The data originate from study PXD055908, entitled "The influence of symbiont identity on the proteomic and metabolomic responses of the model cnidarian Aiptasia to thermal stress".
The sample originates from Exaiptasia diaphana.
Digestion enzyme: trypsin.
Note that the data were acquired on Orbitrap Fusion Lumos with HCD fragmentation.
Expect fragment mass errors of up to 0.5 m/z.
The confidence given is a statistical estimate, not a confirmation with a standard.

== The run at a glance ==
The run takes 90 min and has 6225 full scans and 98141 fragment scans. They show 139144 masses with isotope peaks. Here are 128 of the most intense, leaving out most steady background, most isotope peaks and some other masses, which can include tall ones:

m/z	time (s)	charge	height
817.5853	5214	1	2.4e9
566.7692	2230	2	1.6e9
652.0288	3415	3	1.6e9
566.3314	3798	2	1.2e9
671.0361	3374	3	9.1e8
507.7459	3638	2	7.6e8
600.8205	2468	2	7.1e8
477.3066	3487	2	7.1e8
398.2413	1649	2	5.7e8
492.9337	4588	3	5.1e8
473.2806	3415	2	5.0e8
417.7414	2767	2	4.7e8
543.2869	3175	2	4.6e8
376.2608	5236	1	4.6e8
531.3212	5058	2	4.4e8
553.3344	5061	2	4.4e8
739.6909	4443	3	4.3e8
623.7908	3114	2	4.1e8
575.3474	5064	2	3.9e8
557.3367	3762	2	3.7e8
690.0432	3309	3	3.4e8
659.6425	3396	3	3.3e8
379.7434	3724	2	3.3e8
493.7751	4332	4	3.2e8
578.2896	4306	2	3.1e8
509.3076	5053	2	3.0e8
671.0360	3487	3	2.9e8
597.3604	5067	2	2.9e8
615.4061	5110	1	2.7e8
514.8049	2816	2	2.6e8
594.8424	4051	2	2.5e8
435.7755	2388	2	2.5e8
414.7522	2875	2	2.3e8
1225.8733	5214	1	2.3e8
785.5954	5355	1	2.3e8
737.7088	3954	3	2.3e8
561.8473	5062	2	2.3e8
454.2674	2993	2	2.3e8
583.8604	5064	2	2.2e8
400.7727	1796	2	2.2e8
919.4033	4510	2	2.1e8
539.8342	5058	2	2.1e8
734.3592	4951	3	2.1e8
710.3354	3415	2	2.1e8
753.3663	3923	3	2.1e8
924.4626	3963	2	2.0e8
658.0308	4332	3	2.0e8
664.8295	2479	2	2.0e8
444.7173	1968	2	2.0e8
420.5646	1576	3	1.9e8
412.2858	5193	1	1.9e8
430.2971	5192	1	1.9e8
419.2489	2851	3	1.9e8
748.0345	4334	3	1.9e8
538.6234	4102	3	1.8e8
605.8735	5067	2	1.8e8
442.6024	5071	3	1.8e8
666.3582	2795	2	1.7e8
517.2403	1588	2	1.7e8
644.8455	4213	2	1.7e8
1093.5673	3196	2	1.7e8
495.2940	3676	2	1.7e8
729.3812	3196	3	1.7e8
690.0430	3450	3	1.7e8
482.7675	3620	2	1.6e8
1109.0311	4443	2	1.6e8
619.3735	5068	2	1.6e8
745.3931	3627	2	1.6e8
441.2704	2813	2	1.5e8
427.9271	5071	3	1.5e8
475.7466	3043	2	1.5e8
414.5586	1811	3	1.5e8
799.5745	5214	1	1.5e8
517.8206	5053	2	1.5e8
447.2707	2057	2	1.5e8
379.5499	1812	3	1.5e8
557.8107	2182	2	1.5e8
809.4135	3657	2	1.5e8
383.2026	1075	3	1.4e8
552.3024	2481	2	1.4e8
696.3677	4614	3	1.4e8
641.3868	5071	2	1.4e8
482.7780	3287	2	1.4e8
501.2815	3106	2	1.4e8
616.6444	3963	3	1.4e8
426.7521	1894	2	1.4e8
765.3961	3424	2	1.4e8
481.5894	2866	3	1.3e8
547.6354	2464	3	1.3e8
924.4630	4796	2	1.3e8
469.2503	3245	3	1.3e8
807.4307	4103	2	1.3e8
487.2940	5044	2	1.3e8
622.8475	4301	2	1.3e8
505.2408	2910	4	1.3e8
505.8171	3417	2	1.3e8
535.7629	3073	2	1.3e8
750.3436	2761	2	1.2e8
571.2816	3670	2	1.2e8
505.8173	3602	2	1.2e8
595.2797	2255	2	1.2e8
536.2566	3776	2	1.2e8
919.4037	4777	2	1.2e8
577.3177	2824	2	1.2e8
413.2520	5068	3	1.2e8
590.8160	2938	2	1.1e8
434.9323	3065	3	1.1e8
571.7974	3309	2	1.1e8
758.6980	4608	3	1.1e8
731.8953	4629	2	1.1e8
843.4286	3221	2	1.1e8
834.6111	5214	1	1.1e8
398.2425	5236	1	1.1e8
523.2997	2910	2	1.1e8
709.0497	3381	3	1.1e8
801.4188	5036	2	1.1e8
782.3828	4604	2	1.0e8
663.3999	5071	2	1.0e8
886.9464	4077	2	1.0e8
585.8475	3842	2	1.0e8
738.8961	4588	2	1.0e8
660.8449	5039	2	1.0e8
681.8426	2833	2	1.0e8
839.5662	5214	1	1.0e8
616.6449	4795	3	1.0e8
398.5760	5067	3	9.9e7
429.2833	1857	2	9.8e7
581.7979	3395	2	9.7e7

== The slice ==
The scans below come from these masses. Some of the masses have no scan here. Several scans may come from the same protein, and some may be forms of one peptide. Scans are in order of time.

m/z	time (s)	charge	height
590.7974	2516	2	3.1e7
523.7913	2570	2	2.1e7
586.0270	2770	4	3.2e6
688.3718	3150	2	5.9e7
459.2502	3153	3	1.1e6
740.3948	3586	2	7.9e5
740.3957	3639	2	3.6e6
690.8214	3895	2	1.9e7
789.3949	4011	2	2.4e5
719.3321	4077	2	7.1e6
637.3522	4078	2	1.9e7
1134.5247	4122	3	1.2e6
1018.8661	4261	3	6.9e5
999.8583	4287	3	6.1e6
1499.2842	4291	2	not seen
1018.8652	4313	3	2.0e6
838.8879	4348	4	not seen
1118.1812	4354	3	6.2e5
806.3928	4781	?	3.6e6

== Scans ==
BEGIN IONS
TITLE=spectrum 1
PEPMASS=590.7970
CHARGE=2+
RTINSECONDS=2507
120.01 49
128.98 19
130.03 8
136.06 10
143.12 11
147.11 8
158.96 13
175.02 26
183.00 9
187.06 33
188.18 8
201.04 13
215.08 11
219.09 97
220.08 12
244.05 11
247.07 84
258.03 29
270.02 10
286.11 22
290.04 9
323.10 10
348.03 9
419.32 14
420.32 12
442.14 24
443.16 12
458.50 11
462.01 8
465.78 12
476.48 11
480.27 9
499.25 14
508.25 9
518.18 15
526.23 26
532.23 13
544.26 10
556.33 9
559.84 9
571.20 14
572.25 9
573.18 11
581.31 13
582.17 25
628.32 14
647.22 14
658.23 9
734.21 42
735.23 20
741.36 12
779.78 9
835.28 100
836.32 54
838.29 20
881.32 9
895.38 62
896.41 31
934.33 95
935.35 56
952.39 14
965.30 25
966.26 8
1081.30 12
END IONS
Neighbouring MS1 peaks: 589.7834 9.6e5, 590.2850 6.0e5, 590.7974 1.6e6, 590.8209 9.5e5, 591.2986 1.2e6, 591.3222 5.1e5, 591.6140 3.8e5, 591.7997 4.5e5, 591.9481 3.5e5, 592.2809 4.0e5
Possible peptides:
1. VFVTSEVEDR: 0.99
Ions assigned:
- 835.28: y7
- 219.09: a2
- 934.33: y8
- 247.07: b2
- 935.35: y8 M+1
- 836.32: y7 M+1
- 120.01: imm. F
- 734.21: y6
- 175.02: y1
- 735.23: y6 M+1
- 518.18: y4
- 647.22: y5
- 1081.30: y9
- 290.04: y2

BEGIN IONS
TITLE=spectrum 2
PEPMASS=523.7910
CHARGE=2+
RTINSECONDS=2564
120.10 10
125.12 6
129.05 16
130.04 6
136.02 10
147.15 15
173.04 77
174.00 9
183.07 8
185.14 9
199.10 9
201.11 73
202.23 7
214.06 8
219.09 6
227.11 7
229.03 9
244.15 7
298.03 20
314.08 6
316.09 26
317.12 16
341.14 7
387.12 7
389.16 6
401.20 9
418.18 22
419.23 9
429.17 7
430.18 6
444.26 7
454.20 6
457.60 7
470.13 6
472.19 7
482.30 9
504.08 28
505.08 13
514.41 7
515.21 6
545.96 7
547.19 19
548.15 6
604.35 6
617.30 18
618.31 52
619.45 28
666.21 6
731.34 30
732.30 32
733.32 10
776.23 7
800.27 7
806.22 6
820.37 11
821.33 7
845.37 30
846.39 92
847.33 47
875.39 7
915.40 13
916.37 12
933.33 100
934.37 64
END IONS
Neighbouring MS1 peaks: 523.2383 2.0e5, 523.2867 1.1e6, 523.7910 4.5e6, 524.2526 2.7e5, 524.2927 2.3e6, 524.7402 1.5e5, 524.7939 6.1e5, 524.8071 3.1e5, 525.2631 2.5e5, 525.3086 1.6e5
Possible peptides:
1. LSDLAETGLK: 0.99
Ions assigned:
- 933.33: y9
- 846.39: y8
- 173.04: a2
- 201.11: b2
- 934.37: y9 M+1
- 618.31: y6
- 847.33: y8 M+1
- 731.34: y7
- 619.45: y6 M+1
- 316.09: b3
- 418.18: y4
- 298.03: b3-H2O
- 547.19: y5
- 317.12: y3
- 129.05: y1-H2O
- 147.15: y1
- 915.40: y9-H2O
- 401.20: a4 or y4-NH3
- 183.07: b2-H2O
- 472.19: a5
- 429.17: b4
- 548.15: y5 M+1

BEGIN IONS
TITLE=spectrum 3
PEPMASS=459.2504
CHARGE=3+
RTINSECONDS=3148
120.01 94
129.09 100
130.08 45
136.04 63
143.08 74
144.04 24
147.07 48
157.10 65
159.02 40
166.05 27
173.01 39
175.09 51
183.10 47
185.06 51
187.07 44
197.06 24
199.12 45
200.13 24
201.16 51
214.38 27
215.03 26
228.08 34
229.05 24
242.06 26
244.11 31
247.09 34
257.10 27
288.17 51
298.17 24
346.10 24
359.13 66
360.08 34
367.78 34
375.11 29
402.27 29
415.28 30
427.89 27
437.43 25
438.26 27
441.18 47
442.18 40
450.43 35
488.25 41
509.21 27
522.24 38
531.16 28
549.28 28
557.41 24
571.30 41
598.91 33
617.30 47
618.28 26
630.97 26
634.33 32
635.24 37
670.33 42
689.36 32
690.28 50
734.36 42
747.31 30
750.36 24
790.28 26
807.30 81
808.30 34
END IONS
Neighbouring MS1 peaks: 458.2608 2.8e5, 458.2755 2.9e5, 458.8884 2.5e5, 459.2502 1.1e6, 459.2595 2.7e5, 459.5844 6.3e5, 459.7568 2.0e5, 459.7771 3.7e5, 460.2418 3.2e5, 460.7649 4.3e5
Possible peptides:
1. ATVSPLGGGNYAIR: 0.98
Ions assigned:
- 807.30: y8
- 359.13: b4 or y3
- 157.10: y1-H2O
- 136.04: imm. Y
- 288.17: y2
- 175.09: y1
- 173.01: b2
- 522.24: y4
- 808.30: y8 M+1
- 244.11: a3
- 427.89: b10++
- 509.21: y10++ or b11++
- 438.26: b5-H2O
- 750.36: y7

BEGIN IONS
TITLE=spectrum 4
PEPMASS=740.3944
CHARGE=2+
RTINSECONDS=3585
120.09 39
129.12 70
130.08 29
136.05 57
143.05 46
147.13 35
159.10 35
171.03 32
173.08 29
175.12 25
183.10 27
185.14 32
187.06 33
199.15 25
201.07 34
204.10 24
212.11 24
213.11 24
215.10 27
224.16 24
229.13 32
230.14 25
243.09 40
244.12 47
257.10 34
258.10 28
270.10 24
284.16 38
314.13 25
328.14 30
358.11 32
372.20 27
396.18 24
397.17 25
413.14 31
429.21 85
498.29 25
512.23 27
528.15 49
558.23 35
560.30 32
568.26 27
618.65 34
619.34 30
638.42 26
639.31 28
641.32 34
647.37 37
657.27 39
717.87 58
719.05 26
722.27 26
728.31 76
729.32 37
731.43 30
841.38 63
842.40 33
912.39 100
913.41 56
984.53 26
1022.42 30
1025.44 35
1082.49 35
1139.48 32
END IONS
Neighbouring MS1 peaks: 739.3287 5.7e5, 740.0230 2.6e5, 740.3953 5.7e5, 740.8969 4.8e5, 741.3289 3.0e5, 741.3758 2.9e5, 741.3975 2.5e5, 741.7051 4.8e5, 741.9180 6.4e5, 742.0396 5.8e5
Possible peptides: not identified

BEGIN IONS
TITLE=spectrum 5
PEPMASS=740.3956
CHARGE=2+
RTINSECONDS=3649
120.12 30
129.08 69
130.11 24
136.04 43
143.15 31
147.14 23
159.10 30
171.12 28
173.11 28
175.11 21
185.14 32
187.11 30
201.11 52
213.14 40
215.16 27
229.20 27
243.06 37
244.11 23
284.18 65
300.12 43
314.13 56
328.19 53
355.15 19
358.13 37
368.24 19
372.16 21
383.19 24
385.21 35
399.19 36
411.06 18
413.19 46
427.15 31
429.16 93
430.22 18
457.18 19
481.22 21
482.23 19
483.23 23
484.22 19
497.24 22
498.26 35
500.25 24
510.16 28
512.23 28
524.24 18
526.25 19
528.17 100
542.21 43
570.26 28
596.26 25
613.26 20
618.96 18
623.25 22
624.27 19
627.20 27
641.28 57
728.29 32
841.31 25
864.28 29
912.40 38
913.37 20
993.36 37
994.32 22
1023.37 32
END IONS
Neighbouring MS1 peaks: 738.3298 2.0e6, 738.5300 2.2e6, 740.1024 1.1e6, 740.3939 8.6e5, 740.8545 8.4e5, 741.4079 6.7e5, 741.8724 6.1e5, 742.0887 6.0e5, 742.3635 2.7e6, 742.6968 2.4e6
Possible peptides: no confident match

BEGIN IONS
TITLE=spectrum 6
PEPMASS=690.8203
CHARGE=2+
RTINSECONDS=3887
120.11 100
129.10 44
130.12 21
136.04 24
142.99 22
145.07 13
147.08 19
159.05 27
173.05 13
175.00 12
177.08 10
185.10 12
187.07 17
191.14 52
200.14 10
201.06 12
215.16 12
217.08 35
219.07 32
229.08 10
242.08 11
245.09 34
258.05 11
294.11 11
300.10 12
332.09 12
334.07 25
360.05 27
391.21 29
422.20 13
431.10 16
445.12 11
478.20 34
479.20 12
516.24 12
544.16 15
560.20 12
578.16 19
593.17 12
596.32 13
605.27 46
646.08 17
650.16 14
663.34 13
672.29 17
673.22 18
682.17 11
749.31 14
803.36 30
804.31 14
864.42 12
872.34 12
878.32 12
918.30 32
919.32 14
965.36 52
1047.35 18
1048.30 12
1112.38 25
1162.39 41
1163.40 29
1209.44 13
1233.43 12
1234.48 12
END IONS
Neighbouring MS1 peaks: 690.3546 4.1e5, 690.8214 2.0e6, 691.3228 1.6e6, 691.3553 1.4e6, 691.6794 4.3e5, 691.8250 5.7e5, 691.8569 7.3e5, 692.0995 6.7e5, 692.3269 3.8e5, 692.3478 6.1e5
Possible peptides:
1. FADEDIPDSPFK: 0.99
Ions assigned:
- 191.14: a2
- 129.10: y1-H2O
- 1162.39: y10
- 478.20: y4
- 219.07: b2
- 918.30: y8
- 803.36: y7
- 1163.40: y10 M+1
- 391.21: y3
- 334.07: b3
- 578.16: b5
- 147.08: y1
- 1047.35: y9
- 673.22: b6-H2O or y6-NH3
- 672.29: y6-H2O
- 919.32: y8 M+1
- 804.31: y7 M+1
- 593.17: y5
- 479.20: y4 M+1
- 201.06: b2-H2O
- 560.20: b5-H2O
- 1233.43: y11
- 1048.30: y9 M+1
- 445.12: b4-H2O
- 294.11: y2

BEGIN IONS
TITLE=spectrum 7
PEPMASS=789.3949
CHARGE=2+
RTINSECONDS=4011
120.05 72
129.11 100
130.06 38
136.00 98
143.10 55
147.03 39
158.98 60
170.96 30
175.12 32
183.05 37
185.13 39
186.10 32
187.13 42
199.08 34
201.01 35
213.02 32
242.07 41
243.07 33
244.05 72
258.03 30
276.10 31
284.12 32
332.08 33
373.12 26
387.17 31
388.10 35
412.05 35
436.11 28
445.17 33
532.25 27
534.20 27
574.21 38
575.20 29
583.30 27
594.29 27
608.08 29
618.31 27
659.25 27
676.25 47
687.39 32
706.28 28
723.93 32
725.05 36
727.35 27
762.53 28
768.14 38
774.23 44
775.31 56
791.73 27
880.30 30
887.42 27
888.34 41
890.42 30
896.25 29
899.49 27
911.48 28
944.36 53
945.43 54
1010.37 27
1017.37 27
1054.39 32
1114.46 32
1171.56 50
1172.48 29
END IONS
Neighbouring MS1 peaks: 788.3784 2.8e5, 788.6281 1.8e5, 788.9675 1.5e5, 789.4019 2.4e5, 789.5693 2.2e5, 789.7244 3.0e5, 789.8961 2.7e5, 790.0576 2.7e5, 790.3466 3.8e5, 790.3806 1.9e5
Possible peptides:
1. DAGYGGLGLSIE(+57.02)GPSK: 0.50
2. another sequence or form: 0.50
Ions assigned:
- 129.11: y1-H2O
- 136.00: imm. Y
- 244.05: b3
- 158.98: a2
- 944.36: y9
- 1171.56: y12
- 774.23: y7
- 187.13: b2
- 147.03: y1
- 574.21: y5
- 388.10: y4
- 1114.46: y11
- 687.39: y6
- 436.11: a5
- 887.42: y8

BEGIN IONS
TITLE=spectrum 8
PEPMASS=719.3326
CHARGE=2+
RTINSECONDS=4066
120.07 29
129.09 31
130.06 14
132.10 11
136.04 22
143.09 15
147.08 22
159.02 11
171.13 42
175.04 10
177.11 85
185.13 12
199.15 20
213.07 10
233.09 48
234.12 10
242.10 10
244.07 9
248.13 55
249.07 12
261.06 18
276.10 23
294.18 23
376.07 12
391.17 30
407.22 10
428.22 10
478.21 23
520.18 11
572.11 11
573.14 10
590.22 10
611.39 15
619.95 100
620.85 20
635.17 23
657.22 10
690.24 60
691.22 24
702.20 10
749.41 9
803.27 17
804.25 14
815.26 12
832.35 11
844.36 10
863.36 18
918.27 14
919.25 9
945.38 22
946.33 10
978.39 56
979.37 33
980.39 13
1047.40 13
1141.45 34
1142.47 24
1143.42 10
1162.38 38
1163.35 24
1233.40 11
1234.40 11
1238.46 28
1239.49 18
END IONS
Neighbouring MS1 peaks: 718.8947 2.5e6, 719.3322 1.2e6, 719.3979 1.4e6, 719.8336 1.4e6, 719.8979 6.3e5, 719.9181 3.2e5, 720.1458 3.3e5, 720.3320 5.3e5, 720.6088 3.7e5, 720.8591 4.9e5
Relative to scan 6, this peptide measures about 57.02 Da heavier. The peaks in common include scan 6's y1, y2, y4, y7, y8, y10 and y11. Shifted by that mass: scan 6's b2 to 276.10, b5 to 635.17.
Possible peptides:
1. (+57.02)-FADEDIPDSPFK: 0.80
2. another sequence or form: 0.20
Ions assigned:
- 177.11: a1
- 690.24: y6
- 248.13: a2
- 1162.38: y10
- 129.09: y1-H2O
- 391.17: y3 or b3
- 120.07: imm. F
- 691.22: y6 M+1
- 1163.35: y10 M+1
- 635.17: b5
- 294.18: y2
- 276.10: b2
- 478.21: y4
- 147.08: y1
- 803.27: y7
- 918.27: y8
- 1047.40: y9 or b9
- 520.18: b4
- 1233.40: y11
- 919.25: y8 M+1

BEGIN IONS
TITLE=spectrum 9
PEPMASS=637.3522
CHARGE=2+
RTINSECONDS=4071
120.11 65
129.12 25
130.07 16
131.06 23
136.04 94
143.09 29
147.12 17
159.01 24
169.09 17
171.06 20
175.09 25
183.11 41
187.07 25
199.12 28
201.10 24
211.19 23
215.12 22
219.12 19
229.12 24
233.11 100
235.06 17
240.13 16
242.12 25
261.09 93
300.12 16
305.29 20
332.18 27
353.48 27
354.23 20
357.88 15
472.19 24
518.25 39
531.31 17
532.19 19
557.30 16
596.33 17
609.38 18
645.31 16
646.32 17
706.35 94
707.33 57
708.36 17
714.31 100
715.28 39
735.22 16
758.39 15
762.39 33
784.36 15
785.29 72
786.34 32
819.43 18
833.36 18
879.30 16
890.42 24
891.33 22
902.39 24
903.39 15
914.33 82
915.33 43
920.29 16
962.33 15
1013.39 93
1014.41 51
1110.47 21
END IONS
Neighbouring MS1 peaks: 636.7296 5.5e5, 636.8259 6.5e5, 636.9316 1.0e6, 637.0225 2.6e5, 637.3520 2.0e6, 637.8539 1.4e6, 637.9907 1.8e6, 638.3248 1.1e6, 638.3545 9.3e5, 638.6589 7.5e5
Possible peptides:
1. LFVEAPVWGGAK: 0.99
Ions assigned:
- 714.31: y7
- 233.11: a2
- 261.09: b2
- 1013.39: y10
- 914.33: y9
- 785.29: y8
- 120.11: imm. F
- 1014.41: y10 M+1
- 915.33: y9 M+1
- 715.28: y7 M+1
- 518.25: y5
- 786.34: y8 M+1
- 332.18: y4 or a3
- 129.12: y1-H2O
- 201.10: y2-NH3
- 159.01: imm. W
- 532.19: a5
- 147.12: y1
- 357.88: y7++

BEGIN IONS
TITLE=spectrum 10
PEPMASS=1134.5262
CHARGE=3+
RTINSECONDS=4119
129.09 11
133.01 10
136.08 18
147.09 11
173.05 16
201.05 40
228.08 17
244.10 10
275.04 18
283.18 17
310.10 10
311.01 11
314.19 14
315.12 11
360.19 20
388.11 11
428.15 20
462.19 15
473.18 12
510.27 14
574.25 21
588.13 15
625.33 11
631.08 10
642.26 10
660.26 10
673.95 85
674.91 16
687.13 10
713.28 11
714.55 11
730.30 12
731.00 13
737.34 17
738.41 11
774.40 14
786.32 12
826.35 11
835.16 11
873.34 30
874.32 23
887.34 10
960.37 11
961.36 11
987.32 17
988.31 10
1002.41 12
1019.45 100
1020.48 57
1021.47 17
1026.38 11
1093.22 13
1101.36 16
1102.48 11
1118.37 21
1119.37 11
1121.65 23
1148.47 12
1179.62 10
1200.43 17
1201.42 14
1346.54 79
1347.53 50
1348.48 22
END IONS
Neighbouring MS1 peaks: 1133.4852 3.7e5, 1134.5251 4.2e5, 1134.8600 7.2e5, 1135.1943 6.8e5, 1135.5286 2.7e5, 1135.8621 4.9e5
Possible peptides:
1. AEINC(+57.02)VDNEDGTC(+57.02)SVDYLPTEPGKYTINVK: 0.99
Ions assigned:
- 1019.45: y9
- 673.95: y12++
- 1346.54: y12
- 1020.48: y9 M+1
- 1347.53: y12 M+1
- 201.05: b2
- 1121.65: y20++
- 1118.37: b20-H2O++
- 574.25: y5
- 428.15: b4
- 360.19: y3
- 136.08: imm. Y
- 737.34: y6
- 228.08: y2-H2O
- 173.05: a2
- 588.13: b5
- 510.27: y9++
- 314.19: b3
- 1093.22: y19++
- 473.18: y4
- 730.30: y13++
- 1148.47: y10
- 625.33: y11++
- 147.09: y1
- 687.13: b6
- 642.26: y17+++

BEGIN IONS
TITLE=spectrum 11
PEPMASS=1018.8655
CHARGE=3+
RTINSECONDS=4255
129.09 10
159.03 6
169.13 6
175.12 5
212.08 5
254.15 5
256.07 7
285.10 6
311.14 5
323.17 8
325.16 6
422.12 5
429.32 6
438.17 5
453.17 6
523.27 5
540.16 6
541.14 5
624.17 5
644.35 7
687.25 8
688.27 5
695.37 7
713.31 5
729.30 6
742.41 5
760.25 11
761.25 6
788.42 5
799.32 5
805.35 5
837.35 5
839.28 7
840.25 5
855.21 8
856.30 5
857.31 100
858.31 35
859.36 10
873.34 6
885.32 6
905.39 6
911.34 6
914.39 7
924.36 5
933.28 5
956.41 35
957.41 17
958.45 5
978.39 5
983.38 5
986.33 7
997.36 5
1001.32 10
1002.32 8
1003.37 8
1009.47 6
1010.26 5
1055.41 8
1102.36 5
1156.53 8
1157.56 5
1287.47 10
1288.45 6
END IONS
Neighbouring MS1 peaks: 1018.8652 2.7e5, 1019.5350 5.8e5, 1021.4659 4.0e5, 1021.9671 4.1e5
Possible peptides:
1. VGQPASFSVQTNAPVGSVTATVVPPSGVE(+57.02)SK: 0.35
2. another sequence or form: 0.65
Ions assigned:
- 857.31: y8
- 858.31: y8 M+1
- 956.41: y9
- 957.41: y9 M+1
- 760.25: y7
- 1287.47: b13
- 1001.32: b10
- 129.09: a2 or y1-H2O
- 687.25: b7
- 1156.53: y11
- 1002.32: b10 M+1
- 323.17: y6-H2O++
- 1055.41: y10
- 839.28: y8-H2O
- 914.39: b19++
- 1288.45: b13 M+1
- 453.17: b5
- 905.39: b19-H2O++
- 761.25: y7 M+1
- 873.34: b9
- 285.10: b3
- 540.16: b6
- 1157.56: y11 M+1
- 1102.36: b11
- 983.38: b10-H2O

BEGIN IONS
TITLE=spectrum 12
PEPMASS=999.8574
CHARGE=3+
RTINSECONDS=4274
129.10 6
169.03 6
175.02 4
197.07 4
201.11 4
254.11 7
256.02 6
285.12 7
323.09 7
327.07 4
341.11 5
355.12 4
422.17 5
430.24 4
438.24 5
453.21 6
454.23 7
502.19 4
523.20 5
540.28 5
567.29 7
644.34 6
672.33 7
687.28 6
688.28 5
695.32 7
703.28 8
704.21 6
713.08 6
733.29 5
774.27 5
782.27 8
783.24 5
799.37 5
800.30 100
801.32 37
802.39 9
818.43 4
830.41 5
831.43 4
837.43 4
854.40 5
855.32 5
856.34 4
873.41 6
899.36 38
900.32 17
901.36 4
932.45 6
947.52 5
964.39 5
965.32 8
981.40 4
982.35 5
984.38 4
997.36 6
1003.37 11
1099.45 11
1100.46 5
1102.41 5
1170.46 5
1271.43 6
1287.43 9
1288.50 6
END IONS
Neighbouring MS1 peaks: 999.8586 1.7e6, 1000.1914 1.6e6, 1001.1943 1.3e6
Possible peptides:
1. VGQPASFSVQTNAPVGSVTATVVPPSGVESK: 0.90
Ions assigned:
- 800.30: y8
- 899.36: y9
- 801.32: y8 M+1
- 900.32: y9 M+1
- 1099.45: y11 or b23++
- 1287.43: b13
- 703.28: y7
- 782.27: y8-H2O
- 285.12: b3
- 1271.43: y13
- 453.21: b5
- 873.41: b9
- 687.28: b7
- 1288.50: b13 M+1
- 523.20: b6-NH3
- 1170.46: y12
- 774.27: b8
- 1102.41: b11
- 540.28: b6
- 984.38: b10-NH3
- 981.40: y10-NH3
- 502.19: y5-NH3

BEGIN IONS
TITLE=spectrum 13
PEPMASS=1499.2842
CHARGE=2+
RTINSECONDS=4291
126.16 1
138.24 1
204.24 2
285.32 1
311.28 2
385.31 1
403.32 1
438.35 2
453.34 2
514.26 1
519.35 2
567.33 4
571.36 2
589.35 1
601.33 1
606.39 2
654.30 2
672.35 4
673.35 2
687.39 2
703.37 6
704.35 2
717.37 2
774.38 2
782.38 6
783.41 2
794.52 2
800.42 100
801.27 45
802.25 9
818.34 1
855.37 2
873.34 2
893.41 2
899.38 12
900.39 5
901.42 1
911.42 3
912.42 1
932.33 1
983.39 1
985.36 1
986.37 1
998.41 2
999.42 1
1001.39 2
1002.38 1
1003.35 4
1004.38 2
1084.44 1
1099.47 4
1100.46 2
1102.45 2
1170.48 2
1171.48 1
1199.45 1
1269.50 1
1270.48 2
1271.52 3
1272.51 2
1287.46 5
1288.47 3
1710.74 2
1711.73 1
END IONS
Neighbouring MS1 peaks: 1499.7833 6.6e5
Same neutral mass as scan 12, in a different charge state and at about the same time. Recurring here: that scan's b7, b9, b13, y7, y8, y9 and y13.
Possible peptides:
1. VGQPASFSVQTNAPVGSVTATVVPPSGVESK: 0.99
Ions assigned:
- 800.42: y8
- 801.27: y8 M+1
- 899.38: y9
- 703.37: y7
- 782.38: y8-H2O
- 900.39: y9 M+1
- 1287.46: b13
- 1099.47: y11
- 1288.47: b13 M+1
- 1271.52: y13
- 783.41: y8-H2O M+1
- 998.41: y10
- 1100.46: y11 M+1
- 1001.39: b10
- 687.39: b7
- 873.34: b9
- 519.35: y5
- 855.37: b9-H2O
- 704.35: y7 M+1
- 1272.51: y13 M+1
- 999.42: y10 M+1
- 1002.38: b10 M+1

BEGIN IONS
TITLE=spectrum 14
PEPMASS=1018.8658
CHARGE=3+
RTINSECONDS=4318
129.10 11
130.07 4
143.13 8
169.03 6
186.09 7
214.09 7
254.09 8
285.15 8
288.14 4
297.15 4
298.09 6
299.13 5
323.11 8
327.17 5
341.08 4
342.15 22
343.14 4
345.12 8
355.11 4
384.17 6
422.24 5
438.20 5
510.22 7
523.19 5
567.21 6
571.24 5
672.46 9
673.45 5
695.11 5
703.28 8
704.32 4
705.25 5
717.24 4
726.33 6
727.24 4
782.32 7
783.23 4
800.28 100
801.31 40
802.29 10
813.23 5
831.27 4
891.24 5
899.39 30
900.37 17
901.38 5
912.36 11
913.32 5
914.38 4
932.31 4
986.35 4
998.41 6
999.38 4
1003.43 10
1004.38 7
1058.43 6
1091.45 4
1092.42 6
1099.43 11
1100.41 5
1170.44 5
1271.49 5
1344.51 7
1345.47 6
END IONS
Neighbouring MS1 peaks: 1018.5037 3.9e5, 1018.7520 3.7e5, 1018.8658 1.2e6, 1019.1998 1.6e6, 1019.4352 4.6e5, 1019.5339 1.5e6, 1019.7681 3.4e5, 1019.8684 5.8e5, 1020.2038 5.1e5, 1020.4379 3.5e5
Possible peptides:
1. (+57.02)-VGQPASFSVQTNAPVGSVTATVVPPSGVESK: 0.35
2. another sequence or form: 0.65
Ions assigned:
- 800.28: y8
- 801.31: y8 M+1
- 899.39: y9
- 342.15: b3
- 900.37: y9 M+1
- 129.10: a1 or y1-H2O
- 912.36: b9-H2O
- 1099.43: y11
- 345.12: y3-H2O
- 703.28: y7
- 1344.51: b13
- 510.22: b5
- 186.09: a2
- 782.32: y8-H2O
- 214.09: b2
- 726.33: b7-H2O
- 998.41: y10
- 1058.43: b10
- 1345.47: b13 M+1
- 1100.41: y11 M+1
- 813.23: b8-H2O
- 1170.44: y12
- 1271.49: y13
- 999.38: y10 M+1
- 783.23: y8-H2O M+1
- 831.27: b8
- 704.32: y7 M+1

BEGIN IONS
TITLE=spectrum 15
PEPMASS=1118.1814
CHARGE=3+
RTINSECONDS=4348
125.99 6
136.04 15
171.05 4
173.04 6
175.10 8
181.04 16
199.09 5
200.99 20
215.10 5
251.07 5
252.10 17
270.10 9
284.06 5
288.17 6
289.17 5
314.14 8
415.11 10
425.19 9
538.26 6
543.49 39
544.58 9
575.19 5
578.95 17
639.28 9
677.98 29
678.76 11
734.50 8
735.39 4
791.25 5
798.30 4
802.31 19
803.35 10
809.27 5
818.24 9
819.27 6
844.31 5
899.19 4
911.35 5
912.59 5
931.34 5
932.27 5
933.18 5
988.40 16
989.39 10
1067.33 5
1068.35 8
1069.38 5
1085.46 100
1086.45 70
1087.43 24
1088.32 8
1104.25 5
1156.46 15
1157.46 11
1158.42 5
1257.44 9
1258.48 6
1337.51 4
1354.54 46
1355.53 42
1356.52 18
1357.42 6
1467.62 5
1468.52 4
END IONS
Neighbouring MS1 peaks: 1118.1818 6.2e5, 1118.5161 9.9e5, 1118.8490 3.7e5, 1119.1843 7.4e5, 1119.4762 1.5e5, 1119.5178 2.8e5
Possible peptides:
1. AEITC(+57.02)QDNGDGSC(+57.02)NISYLPTAPGEYTIHIR: 0.99
Ions assigned:
- 1085.46: y9
- 1086.45: y9 M+1
- 1354.54: y12
- 1355.53: y12 M+1
- 543.49: y9++
- 677.98: y12++
- 200.99: b2
- 802.31: y6
- 578.95: y10++
- 988.40: y8
- 136.04: imm. Y
- 1156.46: y10
- 1157.46: y10 M+1
- 803.35: y6 M+1
- 415.11: b4
- 818.24: b7
- 1257.44: y11
- 270.10: y2-H2O
- 425.19: y3
- 639.28: y5
- 734.50: y13++
- 314.14: b3
- 1068.35: y9-NH3
- 175.10: y1
- 173.04: a2
- 538.26: y4
- 1258.48: y11 M+1
- 288.17: y2
- 819.27: b7 M+1
- 1104.25: b10
- 1069.38: y9-NH3 M+1
- 931.34: y7
- 932.27: b8
- 575.19: b5
- 1467.62: y13
- 809.27: b15-H2O++
- 1337.51: y12-NH3
- 1468.52: y13 M+1

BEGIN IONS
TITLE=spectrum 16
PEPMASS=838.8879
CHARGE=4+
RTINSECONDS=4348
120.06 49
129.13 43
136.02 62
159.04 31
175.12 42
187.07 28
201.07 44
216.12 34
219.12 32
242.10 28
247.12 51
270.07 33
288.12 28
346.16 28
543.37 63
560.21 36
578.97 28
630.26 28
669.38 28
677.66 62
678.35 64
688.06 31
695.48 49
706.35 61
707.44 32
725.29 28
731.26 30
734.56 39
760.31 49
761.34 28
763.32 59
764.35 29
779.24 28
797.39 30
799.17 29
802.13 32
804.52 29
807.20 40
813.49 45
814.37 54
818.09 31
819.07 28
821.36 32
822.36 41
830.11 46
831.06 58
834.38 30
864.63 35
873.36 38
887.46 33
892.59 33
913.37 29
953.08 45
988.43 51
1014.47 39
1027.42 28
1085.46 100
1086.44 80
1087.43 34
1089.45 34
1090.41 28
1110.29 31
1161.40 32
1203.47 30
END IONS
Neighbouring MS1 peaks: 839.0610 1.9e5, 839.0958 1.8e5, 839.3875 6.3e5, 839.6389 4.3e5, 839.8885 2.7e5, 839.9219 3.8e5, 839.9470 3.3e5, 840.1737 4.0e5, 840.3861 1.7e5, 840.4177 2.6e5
Same neutral mass as scan 15, in a different charge state and at about the same time. The peaks in common include scan 15's b2, y1, y2, y8, y9 and y10++.
Possible peptides:
1. AEITC(+57.02)QDNGDGSC(+57.02)NISYLPTAPGEYTIHIR: 0.90
Ions assigned:
- 1085.46: y9
- 1086.44: y9 M+1
- 136.02: imm. Y
- 988.43: y8
- 201.07: b2
- 175.12: y1
- 1161.40: b11
- 818.09: b7 or b15++
- 834.38: prec-H2O++++
- 913.37: y7-H2O
- 578.97: y10++
- 288.12: y2

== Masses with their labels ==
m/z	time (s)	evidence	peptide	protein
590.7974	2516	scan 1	VFVTSEVEDR	Calponin-homology (CH) domain-containing protein (A0A913WYH0)
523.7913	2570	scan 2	LSDLAETGLK	Calponin-homology (CH) domain-containing protein (A0A913WYH0)
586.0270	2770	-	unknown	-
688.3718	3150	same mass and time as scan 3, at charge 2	ATVSPLGGGNYAIR	Calponin-homology (CH) domain-containing protein (A0A913WYH0)
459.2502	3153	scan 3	ATVSPLGGGNYAIR	Calponin-homology (CH) domain-containing protein (A0A913WYH0)
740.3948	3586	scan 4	unknown	-
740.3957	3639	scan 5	unknown	-
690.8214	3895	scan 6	FADEDIPDSPFK	Calponin-homology (CH) domain-containing protein (A0A913WYH0)
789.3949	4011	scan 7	DAGYGGLGLSIE(+57.02)GPSK (only a guess)	Calponin-homology (CH) domain-containing protein (A0A913WYH0), if the peptide is right
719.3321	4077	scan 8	(+57.02)-FADEDIPDSPFK (uncertain)	Calponin-homology (CH) domain-containing protein (A0A913WYH0), if the peptide is right
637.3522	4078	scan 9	LFVEAPVWGGAK	Calponin-homology (CH) domain-containing protein (A0A913WYH0)
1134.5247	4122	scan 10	AEINC(+57.02)VDNEDGTC(+57.02)SVDYLPTEPGKYTINVK	Calponin-homology (CH) domain-containing protein (A0A913WYH0)
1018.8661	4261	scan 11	VGQPASFSVQTNAPVGSVTATVVPPSGVE(+57.02)SK (only a guess)	Calponin-homology (CH) domain-containing protein (A0A913WYH0), if the peptide is right
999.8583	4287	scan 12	VGQPASFSVQTNAPVGSVTATVVPPSGVESK	Calponin-homology (CH) domain-containing protein (A0A913WYH0)
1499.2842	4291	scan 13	VGQPASFSVQTNAPVGSVTATVVPPSGVESK	Calponin-homology (CH) domain-containing protein (A0A913WYH0)
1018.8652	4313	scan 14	(+57.02)-VGQPASFSVQTNAPVGSVTATVVPPSGVESK (only a guess)	Calponin-homology (CH) domain-containing protein (A0A913WYH0), if the peptide is right
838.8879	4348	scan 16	AEITC(+57.02)QDNGDGSC(+57.02)NISYLPTAPGEYTIHIR	Calponin-homology (CH) domain-containing protein (A0A913WYH0)
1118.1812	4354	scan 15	AEITC(+57.02)QDNGDGSC(+57.02)NISYLPTAPGEYTIHIR	Calponin-homology (CH) domain-containing protein (A0A913WYH0)
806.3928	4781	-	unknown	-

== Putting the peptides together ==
- Scans 1, 2, 3, 6, 9, 10, 12, 13, 15 and 16: 8 peptides of Calponin-homology (CH) domain-containing protein (A0A913WYH0). These scans cover residues 2688-2717, 2842-2853, 2895-2946 and 2952-3006 of its 3233 residues. Scans 7, 8, 11 and 14 may belong here too.